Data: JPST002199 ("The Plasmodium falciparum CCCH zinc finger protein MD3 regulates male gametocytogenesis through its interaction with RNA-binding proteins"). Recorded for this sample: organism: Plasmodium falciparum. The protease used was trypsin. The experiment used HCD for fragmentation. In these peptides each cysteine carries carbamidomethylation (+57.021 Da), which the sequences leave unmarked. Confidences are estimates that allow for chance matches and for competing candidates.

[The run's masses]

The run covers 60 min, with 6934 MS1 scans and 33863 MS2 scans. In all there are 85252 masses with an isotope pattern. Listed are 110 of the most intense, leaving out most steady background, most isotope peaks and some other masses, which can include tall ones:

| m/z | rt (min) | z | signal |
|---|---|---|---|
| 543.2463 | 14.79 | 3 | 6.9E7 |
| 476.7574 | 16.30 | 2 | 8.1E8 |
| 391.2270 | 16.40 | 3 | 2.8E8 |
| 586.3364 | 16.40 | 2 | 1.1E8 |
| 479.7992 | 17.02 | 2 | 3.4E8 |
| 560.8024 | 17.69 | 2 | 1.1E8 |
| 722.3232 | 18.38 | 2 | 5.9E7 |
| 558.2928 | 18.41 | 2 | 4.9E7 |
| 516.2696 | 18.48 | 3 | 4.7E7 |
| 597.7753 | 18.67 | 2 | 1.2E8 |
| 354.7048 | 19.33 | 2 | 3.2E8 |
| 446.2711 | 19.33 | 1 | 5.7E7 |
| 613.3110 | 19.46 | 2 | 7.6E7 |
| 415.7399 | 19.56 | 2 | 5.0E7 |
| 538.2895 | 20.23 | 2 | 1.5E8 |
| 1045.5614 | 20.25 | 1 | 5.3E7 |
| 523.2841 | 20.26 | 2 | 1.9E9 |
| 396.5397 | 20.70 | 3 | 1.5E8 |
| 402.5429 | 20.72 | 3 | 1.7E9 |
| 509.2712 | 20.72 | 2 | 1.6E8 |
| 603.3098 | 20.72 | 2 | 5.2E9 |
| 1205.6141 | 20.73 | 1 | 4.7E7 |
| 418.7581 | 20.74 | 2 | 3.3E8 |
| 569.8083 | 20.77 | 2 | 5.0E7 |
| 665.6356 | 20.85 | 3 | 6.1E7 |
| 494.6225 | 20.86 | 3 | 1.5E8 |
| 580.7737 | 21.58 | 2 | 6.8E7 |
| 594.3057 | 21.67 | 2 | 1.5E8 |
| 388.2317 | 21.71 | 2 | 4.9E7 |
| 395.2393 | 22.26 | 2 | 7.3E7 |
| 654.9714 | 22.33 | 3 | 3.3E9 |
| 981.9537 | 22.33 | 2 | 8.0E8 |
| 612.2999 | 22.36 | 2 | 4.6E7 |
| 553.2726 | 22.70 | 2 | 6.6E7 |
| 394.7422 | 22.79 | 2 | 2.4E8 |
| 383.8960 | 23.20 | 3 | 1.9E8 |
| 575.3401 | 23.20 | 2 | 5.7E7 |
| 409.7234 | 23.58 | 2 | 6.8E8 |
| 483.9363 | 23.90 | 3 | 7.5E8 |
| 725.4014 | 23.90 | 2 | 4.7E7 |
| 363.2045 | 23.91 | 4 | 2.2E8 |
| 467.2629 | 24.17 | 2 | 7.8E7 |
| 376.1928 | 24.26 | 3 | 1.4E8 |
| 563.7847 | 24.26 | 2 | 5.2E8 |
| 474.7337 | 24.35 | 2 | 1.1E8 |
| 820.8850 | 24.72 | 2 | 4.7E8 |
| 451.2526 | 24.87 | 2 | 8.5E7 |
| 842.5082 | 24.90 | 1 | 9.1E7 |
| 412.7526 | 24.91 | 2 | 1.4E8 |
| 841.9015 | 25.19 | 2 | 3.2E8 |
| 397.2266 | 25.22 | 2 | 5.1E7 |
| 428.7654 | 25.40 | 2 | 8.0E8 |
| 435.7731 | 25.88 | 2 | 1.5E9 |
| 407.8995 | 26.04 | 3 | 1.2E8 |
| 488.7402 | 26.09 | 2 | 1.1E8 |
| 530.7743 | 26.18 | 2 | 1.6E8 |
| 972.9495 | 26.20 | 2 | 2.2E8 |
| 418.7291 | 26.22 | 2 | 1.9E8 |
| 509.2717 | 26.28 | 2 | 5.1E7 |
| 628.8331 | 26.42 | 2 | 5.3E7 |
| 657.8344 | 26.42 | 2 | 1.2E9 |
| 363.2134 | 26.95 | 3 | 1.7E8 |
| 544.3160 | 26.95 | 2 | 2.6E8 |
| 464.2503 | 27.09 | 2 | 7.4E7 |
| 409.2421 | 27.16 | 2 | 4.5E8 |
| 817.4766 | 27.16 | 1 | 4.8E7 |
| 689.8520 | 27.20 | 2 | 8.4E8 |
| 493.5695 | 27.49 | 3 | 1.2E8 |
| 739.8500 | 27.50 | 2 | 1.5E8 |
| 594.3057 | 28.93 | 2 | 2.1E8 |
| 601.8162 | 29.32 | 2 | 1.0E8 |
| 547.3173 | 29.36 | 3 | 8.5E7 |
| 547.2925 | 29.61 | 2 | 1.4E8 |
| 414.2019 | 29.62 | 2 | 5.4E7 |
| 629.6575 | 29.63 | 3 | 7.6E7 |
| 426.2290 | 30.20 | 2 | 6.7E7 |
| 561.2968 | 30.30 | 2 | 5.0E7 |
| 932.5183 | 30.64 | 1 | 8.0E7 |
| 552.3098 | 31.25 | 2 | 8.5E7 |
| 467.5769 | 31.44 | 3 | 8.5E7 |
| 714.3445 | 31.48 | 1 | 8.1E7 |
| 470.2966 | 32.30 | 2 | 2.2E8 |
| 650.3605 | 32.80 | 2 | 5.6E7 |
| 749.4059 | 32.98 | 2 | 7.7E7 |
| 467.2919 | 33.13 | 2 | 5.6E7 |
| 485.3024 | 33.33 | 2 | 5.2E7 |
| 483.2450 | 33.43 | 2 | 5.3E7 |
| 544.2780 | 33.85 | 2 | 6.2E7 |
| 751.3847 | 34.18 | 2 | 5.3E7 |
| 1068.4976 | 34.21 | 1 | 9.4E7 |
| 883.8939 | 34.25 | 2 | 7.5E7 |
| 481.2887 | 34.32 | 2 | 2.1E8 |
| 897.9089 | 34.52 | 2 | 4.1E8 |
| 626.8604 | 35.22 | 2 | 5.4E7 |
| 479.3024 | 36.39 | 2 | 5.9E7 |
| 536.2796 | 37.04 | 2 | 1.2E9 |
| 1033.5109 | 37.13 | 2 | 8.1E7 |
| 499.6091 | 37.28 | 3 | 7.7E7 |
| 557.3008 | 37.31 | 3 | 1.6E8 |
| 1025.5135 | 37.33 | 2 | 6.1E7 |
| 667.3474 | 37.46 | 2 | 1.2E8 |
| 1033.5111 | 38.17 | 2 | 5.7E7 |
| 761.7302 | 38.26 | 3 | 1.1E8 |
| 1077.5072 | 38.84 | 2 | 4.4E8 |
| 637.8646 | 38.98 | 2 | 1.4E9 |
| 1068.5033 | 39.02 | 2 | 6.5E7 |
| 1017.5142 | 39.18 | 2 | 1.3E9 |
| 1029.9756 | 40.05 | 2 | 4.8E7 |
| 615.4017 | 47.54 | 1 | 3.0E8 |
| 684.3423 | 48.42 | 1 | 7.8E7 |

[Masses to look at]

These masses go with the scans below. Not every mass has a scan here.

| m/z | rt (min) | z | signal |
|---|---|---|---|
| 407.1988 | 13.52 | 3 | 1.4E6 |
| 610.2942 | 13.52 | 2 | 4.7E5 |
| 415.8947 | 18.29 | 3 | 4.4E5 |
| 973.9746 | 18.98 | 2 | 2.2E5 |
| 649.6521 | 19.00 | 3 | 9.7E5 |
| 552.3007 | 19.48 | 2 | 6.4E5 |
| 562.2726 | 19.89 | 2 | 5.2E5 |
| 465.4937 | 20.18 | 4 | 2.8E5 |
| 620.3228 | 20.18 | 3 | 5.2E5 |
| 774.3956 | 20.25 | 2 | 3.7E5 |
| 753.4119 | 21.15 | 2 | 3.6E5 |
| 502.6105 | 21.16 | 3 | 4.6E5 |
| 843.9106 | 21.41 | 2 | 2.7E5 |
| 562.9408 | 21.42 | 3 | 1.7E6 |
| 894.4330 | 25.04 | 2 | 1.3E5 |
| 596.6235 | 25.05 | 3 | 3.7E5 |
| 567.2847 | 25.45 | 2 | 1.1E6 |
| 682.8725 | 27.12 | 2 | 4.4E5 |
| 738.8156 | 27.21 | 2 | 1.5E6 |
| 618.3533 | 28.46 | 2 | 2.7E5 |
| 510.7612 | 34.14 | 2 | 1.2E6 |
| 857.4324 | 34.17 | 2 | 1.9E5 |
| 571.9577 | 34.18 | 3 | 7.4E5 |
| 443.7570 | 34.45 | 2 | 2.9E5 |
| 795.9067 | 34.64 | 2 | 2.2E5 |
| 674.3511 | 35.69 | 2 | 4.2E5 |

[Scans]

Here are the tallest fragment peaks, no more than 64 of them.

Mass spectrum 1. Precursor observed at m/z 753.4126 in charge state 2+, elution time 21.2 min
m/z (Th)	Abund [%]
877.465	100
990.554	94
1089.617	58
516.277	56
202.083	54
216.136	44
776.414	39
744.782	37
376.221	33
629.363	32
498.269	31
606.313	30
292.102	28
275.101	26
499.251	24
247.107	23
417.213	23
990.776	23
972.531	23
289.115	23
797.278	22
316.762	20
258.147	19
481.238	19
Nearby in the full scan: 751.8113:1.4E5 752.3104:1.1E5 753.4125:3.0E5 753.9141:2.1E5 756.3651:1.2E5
Labelled peaks:
ion	m/z
b2	202.08
int. SK	216.14
y2-NH3	258.15
b3	289.12
y3	376.22
b4	417.21
b5-H2O	498.27
b5-NH3	499.25
b5	516.28
y5	606.31
b6	629.36
y7	776.41
y8	877.47
y9-H2O	972.53
y9	990.55
y10	1089.62
Proposed sequence: SNSKVITGLTETQK 99%

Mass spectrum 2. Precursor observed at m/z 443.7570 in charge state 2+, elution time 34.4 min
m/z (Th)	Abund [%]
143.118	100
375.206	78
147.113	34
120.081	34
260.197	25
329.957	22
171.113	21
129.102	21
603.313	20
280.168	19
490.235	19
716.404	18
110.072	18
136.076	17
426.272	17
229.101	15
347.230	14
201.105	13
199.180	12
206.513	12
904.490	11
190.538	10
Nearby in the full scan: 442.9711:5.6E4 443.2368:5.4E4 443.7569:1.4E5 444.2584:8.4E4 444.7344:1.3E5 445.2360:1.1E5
Labelled peaks:
ion	m/z
y1-H2O	129.10
a2	143.12
y1	147.11
b2	171.11
int. PM-CO	201.11
int. PM	229.10
y3	375.21
y4	490.24
y5	603.31
y6	716.40
Proposed sequence: GLLIDPMK 99%

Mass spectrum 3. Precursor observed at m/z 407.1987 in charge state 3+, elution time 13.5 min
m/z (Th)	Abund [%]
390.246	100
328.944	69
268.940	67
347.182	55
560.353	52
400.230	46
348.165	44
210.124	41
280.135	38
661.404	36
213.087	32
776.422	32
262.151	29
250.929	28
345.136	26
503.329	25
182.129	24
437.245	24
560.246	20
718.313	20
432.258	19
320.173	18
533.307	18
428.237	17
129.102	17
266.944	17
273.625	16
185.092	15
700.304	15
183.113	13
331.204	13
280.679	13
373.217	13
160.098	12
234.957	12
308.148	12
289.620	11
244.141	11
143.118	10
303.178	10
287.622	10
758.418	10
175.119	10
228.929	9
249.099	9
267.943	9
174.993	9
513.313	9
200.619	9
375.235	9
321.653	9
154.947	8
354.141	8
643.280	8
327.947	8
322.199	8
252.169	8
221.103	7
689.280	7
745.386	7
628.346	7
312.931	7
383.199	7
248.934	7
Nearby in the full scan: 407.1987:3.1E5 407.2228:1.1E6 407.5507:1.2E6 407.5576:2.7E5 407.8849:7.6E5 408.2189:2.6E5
Labelled peaks:
ion	m/z
y1	175.12
y4(2+)	200.62
b2-H2O	249.10
b5-H2O(2+)	287.62
y3	303.18
b6-H2O(2+)	345.14
b3	354.14
y4	400.23
y5	513.31
y6	628.35
Proposed sequence: EHSTHDLPAGR 90%

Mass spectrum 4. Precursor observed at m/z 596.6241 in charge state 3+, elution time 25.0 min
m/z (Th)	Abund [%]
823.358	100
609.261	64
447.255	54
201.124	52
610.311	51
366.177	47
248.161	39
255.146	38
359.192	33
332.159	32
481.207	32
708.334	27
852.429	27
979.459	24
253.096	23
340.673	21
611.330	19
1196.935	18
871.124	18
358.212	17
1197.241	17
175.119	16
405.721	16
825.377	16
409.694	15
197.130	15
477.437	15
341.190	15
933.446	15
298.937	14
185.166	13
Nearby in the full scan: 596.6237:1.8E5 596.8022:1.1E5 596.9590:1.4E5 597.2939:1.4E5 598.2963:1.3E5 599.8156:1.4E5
Labelled peaks:
ion	m/z
a2	201.12
y2	248.16
y3-H2O	358.21
y3-NH3	359.19
b3	366.18
y4	447.26
b4	481.21
b5	609.26
y5	610.31
b6	708.33
b7	823.36
y7	852.43
Proposed sequence: DIHDQVDINQYAQTK 99%

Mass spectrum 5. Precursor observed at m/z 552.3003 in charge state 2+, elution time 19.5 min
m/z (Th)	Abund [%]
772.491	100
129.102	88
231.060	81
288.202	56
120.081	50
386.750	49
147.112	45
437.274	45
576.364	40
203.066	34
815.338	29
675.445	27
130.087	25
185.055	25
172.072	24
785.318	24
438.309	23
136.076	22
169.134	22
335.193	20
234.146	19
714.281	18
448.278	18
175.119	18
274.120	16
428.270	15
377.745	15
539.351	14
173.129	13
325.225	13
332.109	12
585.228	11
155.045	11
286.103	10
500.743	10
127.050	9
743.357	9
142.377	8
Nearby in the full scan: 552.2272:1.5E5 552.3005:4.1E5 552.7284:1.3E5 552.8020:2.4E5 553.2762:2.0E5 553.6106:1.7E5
Labelled peaks:
ion	m/z
y1-H2O	129.10
y1-NH3	130.09
y1	147.11
a2	203.07
b2	231.06
y2	234.15
int. PVK	325.23
b3	332.11
y3	335.19
y7-H2O(2+)	377.75
y7(2+)	386.75
y8-H2O(2+)	428.27
y8(2+)	437.27
int. PVKL	438.31
y4	448.28
y5	576.36
y6	675.45
y7	772.49
Proposed sequence: DDTPVKLTSK 99%

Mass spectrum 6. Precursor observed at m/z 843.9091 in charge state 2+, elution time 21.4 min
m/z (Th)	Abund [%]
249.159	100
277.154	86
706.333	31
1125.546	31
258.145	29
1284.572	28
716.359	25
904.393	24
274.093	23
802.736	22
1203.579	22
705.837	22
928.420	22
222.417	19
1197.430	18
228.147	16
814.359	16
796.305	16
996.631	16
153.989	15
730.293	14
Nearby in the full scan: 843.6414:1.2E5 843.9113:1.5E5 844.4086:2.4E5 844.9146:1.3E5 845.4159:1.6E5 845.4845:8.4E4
Labelled peaks:
ion	m/z
a2	249.16
y2-NH3	258.15
b2	277.15
y12(2+)	705.84
y12(2+) 13C	706.33
b7	814.36
b8	928.42
y9	1125.55
b11	1284.57
Proposed sequence: YLVDADHNNELQQK 90%

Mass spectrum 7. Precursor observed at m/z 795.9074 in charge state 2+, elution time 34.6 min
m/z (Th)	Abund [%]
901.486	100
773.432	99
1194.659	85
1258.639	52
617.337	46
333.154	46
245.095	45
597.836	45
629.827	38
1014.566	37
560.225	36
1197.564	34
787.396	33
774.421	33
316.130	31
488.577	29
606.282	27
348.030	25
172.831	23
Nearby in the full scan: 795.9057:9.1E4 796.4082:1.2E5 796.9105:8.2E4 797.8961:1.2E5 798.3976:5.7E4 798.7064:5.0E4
Labelled peaks:
ion	m/z
int. PM[Oxidation]	245.10
b3-NH3	316.13
b3	333.15
b5-NH3	560.23
y11-CH4SO(2+)	597.84
y5	617.34
y11(2+)	629.83
y7	773.43
parent-NH3(2+)	787.40
y8	901.49
y9	1014.57
y11-CH4SO	1194.66
y11	1258.64
Proposed sequence: QGFPM[Oxidation]IQGVLTNNR 90%

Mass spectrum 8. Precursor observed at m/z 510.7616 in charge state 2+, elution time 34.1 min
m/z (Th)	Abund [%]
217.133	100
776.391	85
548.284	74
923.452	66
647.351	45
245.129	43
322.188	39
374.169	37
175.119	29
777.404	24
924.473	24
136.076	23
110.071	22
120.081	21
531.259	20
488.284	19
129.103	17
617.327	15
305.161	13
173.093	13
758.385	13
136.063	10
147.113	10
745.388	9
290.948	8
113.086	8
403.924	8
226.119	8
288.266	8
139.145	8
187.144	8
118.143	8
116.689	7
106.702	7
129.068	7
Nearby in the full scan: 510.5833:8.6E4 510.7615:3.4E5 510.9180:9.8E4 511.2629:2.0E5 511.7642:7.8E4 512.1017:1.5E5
Labelled peaks:
ion	m/z
Imm-F	120.08
y1	175.12
a2	217.13
b2	245.13
y2-NH3	305.16
y2	322.19
b3	374.17
y4-NH3	531.26
y4	548.28
y5	647.35
y6-H2O	758.39
y6	776.39
y7	923.45
Proposed sequence: PFEVPEFR 99%

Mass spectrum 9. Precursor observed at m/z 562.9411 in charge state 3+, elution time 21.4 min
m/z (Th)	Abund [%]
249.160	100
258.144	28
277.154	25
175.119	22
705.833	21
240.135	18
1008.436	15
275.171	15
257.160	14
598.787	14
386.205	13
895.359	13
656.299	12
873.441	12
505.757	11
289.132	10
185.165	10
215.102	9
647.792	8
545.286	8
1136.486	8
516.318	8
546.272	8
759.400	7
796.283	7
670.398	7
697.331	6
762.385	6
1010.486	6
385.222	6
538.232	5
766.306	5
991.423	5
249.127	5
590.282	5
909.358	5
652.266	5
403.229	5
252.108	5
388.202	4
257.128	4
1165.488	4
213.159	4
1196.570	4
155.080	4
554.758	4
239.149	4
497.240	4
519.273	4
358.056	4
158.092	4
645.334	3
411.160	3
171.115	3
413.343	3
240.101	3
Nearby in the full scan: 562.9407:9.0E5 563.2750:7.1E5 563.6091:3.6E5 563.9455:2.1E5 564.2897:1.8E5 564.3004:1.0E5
Labelled peaks:
ion	m/z
int. LV-CO	185.17
int. LV	213.16
int. VD	215.10
a2	249.16
int. HN	252.11
y2-H2O	257.16
y2-NH3	258.14
y2	275.17
b2	277.15
y3-H2O	385.22
y3-NH3	386.21
y3	403.23
y8-NH3(2+)	497.24
y8(2+)	505.76
y4	516.32
y9-NH3(2+)	554.76
y10(2+)	598.79
y11-NH3(2+)	647.79
y11(2+)	656.30
y12(2+)	705.83
y6	759.40
y7	873.44
y10	1196.57
Proposed sequence: YLVDADHNNELQQK 99%

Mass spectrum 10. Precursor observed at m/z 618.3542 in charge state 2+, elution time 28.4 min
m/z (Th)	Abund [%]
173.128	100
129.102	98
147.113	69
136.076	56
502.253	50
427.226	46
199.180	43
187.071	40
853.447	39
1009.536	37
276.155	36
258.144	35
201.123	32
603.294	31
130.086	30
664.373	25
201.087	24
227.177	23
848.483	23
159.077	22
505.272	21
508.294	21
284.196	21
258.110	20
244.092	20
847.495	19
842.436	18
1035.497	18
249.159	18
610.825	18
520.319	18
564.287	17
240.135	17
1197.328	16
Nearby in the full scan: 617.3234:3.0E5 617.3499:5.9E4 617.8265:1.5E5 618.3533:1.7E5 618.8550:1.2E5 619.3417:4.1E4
Labelled peaks: -
Proposed sequence: unidentified

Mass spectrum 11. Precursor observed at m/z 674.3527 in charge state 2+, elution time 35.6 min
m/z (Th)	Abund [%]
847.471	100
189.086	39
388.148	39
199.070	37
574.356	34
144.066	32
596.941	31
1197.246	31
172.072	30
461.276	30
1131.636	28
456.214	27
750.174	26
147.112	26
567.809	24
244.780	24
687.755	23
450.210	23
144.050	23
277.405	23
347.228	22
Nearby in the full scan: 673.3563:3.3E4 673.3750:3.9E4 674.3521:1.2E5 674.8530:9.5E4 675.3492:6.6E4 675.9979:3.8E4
Labelled peaks:
ion	m/z
y1	147.11
int. NG	172.07
a2	189.09
b2-H2O	199.07
y3	347.23
b4	388.15
y4	461.28
y5	574.36
y7	847.47
y10	1131.64
Proposed sequence: DTNGLCLINSIK 99%

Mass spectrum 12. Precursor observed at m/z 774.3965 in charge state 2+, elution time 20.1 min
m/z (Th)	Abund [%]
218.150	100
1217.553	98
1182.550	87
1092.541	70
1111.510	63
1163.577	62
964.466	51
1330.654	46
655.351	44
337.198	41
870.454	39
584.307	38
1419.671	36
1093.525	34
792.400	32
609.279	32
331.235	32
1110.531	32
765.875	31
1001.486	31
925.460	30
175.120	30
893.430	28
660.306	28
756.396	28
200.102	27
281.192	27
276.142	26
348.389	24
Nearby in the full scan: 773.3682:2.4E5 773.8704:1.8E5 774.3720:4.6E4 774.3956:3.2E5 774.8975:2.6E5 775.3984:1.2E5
Labelled peaks:
ion	m/z
int. GAA	200.10
y2	218.15
y3	331.24
b8	584.31
b15(2+)	609.28
b9	655.35
b10	756.40
parent-NH3(2+)	765.88
y8	792.40
b12	870.45
y9	893.43
y10	964.47
b13	1001.49
y12	1092.54
y13	1163.58
b15	1217.55
b16	1330.65
y17	1419.67
Proposed sequence: KAGGAAGAATGGMSEIAK 99%

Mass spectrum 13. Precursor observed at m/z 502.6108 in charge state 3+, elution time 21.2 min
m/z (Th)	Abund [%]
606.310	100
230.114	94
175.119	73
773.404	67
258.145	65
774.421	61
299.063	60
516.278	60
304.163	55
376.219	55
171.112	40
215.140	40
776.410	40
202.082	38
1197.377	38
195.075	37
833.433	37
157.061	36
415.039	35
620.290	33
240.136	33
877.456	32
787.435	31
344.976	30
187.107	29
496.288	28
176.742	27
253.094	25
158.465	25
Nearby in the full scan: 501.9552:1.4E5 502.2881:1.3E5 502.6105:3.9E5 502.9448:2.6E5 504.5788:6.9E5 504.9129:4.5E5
Same neutral mass as scan 1, at another charge and at about the same time. The peaks in common include scan 1's b2, b5, y3, y5, y7 and y8.
Labelled peaks:
ion	m/z
b2	202.08
y2-NH3	258.15
y3	376.22
b5	516.28
y5	606.31
y7	776.41
b8	787.44
y8	877.46
Proposed sequence: SNSKVITGLTETQK 99%

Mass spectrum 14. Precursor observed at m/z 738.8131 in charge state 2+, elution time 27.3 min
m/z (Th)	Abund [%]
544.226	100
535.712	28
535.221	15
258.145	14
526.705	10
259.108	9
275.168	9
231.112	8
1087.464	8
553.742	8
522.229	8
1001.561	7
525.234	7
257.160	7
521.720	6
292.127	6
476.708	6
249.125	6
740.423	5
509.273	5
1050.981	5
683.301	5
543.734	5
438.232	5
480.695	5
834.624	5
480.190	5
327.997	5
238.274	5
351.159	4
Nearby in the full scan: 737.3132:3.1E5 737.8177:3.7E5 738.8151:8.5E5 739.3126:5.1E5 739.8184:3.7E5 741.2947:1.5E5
Labelled peaks: -
Proposed sequence: not identified

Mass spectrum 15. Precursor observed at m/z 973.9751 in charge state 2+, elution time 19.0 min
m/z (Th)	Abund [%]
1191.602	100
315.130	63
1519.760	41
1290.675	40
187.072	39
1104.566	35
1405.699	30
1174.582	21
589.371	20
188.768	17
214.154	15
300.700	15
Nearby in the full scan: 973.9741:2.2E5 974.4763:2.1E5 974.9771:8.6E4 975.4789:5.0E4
Labelled peaks:
ion	m/z
b2	187.07
b3	315.13
y5	589.37
y10	1104.57
y11-NH3	1174.58
y11	1191.60
y12	1290.68
y13	1405.70
y14	1519.76
Proposed sequence: GEQLNDVSADNNTSNKLK 90%

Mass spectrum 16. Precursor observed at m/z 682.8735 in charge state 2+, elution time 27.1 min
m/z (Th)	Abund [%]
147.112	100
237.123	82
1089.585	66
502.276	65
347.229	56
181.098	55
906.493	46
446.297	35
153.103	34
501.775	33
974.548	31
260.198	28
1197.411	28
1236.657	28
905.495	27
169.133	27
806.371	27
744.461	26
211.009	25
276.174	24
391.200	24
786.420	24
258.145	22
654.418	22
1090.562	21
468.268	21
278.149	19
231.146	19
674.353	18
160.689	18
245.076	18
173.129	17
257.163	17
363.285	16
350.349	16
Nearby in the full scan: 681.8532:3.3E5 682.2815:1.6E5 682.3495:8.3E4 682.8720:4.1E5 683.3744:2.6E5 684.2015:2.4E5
Labelled peaks:
ion	m/z
y1	147.11
y2	260.20
b2	276.17
y3	347.23
b3	391.20
y4	446.30
parent-NH3(2+)	674.35
y7	744.46
b7	806.37
y9	974.55
y10	1089.59
y11	1236.66
Proposed sequence: KFDTEGQIVSLK 99%

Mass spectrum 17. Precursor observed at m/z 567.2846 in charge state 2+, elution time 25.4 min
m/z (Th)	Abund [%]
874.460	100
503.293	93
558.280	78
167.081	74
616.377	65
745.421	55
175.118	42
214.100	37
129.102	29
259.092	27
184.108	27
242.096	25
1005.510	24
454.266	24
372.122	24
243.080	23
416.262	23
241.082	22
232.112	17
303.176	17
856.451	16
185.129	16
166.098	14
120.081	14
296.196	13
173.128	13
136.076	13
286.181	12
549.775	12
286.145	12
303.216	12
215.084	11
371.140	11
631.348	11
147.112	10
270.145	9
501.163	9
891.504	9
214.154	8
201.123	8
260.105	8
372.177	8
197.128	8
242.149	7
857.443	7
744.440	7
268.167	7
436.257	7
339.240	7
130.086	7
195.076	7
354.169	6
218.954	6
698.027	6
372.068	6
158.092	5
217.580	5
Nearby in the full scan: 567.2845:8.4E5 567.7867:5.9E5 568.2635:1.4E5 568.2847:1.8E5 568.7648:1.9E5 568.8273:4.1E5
Labelled peaks:
ion	m/z
y1-NH3	158.09
int. LS-CO	173.13
y1	175.12
int. LS	201.12
int. LQ-CO	214.15
a2	232.11
int. EE-H2O	241.08
b2-H2O	242.10
int. LQ	242.15
b2-NH3	243.08
int. EE	259.09
b2	260.11
y2	303.18
b3-H2O	371.14
b3-NH3	372.12
int. EEL	372.18
y3	416.26
b4-NH3	501.16
y4	503.29
parent-H2O(2+)	558.28
y5	616.38
y6	745.42
y7-H2O	856.45
y7-NH3	857.44
y7	874.46
y8	1005.51
Proposed sequence: QMEELSLQR 99%

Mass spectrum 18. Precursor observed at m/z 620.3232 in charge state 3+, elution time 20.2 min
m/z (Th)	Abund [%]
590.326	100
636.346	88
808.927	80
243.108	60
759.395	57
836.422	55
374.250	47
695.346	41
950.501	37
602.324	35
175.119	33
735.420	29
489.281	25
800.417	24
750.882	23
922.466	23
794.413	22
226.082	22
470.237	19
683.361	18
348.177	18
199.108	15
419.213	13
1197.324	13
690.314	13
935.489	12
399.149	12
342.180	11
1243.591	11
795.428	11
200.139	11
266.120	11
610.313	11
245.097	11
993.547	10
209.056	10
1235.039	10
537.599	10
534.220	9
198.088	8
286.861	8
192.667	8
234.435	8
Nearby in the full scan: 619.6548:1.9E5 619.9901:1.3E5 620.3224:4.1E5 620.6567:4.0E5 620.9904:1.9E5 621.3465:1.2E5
Labelled peaks:
ion	m/z
y1	175.12
int. AK	200.14
b2-NH3	226.08
b2	243.11
b3	342.18
y3	374.25
y4	489.28
y5	636.35
b6	683.36
y6	735.42
y13-NH3(2+)	750.88
y13(2+)	759.40
y14-NH3(2+)	800.42
y14(2+)	808.93
y8	950.50
Proposed sequence: NQVARNPENTVFDAKR 99%

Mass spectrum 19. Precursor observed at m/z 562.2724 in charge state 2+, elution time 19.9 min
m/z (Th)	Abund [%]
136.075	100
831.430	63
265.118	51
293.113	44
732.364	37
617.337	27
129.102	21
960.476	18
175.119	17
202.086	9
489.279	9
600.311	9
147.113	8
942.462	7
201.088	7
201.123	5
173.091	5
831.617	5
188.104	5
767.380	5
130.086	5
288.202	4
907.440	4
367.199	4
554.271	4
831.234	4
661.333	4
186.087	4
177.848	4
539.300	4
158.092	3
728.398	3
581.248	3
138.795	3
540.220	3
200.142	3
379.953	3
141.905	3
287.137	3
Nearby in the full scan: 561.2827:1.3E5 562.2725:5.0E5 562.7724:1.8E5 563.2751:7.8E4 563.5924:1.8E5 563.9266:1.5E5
Labelled peaks:
ion	m/z
Imm-Y	136.08
y1-NH3	158.09
y1	175.12
int. SI	201.12
a2	265.12
y2	288.20
b2	293.11
y4	489.28
y5-NH3	600.31
y5	617.34
y6	732.36
y7	831.43
y8-H2O	942.46
y8	960.48
Proposed sequence: YEVDQNSIR 99%

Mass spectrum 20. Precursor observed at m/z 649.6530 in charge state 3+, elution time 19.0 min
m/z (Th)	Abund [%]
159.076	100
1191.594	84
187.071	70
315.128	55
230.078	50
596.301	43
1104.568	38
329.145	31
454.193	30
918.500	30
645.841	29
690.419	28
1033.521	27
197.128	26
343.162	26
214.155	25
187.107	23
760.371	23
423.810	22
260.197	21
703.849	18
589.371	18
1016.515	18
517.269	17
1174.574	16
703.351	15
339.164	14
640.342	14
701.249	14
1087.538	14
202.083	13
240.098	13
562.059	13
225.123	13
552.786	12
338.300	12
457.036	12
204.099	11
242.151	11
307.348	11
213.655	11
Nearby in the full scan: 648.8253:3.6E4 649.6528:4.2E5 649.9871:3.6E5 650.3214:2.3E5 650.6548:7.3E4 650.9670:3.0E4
The same neutral mass as scan 15, at another charge and at about the same time. Recurring here: that scan's b2, b3, y5, y10 and y11.
Labelled peaks:
ion	m/z
a2	159.08
b2	187.07
int. VS	187.11
int. SN	202.08
int. QL-CO	214.16
int. ND	230.08
int. QL	242.15
y2	260.20
b3	315.13
int. NDV	329.15
int. LND	343.16
y9(2+)	517.27
y10(2+)	552.79
y5	589.37
y11(2+)	596.30
y12(2+)	645.84
y6	690.42
y13(2+)	703.35
y13(2+) 13C	703.85
y14(2+)	760.37
y8	918.50
y9-NH3	1016.52
y9	1033.52
y10-NH3	1087.54
y10	1104.57
y11-NH3	1174.57
y11	1191.59
Proposed sequence: GEQLNDVSADNNTSNKLK 99%

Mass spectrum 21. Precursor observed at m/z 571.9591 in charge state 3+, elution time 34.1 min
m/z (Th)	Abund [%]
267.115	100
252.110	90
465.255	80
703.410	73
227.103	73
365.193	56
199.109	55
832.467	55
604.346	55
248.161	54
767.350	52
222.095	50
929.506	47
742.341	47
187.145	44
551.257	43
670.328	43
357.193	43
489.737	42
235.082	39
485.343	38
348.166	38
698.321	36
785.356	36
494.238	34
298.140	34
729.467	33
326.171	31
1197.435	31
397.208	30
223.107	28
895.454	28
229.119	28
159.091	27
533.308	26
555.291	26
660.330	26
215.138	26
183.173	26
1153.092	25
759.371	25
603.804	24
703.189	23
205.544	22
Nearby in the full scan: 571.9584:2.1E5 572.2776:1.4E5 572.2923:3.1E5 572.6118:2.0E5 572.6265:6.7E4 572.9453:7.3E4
Labelled peaks:
ion	m/z
Imm-W	159.09
int. PE-CO	199.11
int. PE	227.10
int. EV	229.12
b2-NH3	235.08
y2	248.16
b2	252.11
int. PEV	326.17
b3-NH3	348.17
int. VAW	357.19
b3	365.19
int. PEVA	397.21
y8(2+)	465.26
b4	494.24
y4	533.31
b5	551.26
y5	604.35
a6	670.33
b6	698.32
y6	703.41
b7-H2O	767.35
b7	785.36
y7	832.47
y8	929.51
Proposed sequence: NHIEGFSPEVAWVTK 99%

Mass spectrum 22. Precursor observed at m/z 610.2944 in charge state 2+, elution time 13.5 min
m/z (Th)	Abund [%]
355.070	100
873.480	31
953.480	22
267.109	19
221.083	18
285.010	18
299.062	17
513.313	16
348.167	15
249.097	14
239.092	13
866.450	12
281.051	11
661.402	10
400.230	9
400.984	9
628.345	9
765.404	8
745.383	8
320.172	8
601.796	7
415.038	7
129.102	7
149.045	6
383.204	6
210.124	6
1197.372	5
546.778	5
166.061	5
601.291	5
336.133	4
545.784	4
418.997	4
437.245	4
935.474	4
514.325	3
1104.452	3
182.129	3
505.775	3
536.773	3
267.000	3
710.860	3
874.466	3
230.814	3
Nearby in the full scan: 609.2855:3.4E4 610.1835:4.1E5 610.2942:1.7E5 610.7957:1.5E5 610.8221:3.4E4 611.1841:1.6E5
The same neutral mass as scan 3, in a different charge state and at about the same time. Recurring here: that scan's y4, y5 and y6.
Labelled peaks:
ion	m/z
b2-H2O	249.10
b2	267.11
b3-H2O	336.13
y7(2+)	383.20
y4	400.23
y5	513.31
y10-H2O(2+)	536.77
parent-H2O(2+)	601.29
y6	628.35
y7	765.40
y8	866.45
y9-H2O	935.47
y9	953.48
Proposed sequence: EHSTHDLPAGR 99%

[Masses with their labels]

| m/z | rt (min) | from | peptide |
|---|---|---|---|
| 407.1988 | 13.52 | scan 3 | EHSTHDLPAGR |
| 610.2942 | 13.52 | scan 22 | EHSTHDLPAGR |
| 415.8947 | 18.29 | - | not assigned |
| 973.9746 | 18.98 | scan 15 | GEQLNDVSADNNTSNKLK |
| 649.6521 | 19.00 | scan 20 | GEQLNDVSADNNTSNKLK |
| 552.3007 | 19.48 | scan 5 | DDTPVKLTSK |
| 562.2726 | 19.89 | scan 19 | YEVDQNSIR |
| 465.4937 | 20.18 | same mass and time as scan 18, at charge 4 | NQVARNPENTVFDAKR |
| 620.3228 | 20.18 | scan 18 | NQVARNPENTVFDAKR |
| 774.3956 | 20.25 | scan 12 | KAGGAAGAATGGMSEIAK |
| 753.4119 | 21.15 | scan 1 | SNSKVITGLTETQK |
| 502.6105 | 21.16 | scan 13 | SNSKVITGLTETQK |
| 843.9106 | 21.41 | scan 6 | YLVDADHNNELQQK |
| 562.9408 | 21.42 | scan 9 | YLVDADHNNELQQK |
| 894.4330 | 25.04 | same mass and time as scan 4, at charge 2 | DIHDQVDINQYAQTK |
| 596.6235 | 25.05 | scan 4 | DIHDQVDINQYAQTK |
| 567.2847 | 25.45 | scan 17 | QMEELSLQR |
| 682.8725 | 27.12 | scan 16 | KFDTEGQIVSLK |
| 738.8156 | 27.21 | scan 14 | not assigned |
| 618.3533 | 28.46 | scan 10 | not assigned |
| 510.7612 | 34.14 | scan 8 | PFEVPEFR |
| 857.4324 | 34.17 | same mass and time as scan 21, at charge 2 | NHIEGFSPEVAWVTK |
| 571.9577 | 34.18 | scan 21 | NHIEGFSPEVAWVTK |
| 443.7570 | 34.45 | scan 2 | GLLIDPMK |
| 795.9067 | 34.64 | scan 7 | QGFPM[Oxidation]IQGVLTNNR |
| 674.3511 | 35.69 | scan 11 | DTNGLCLINSIK |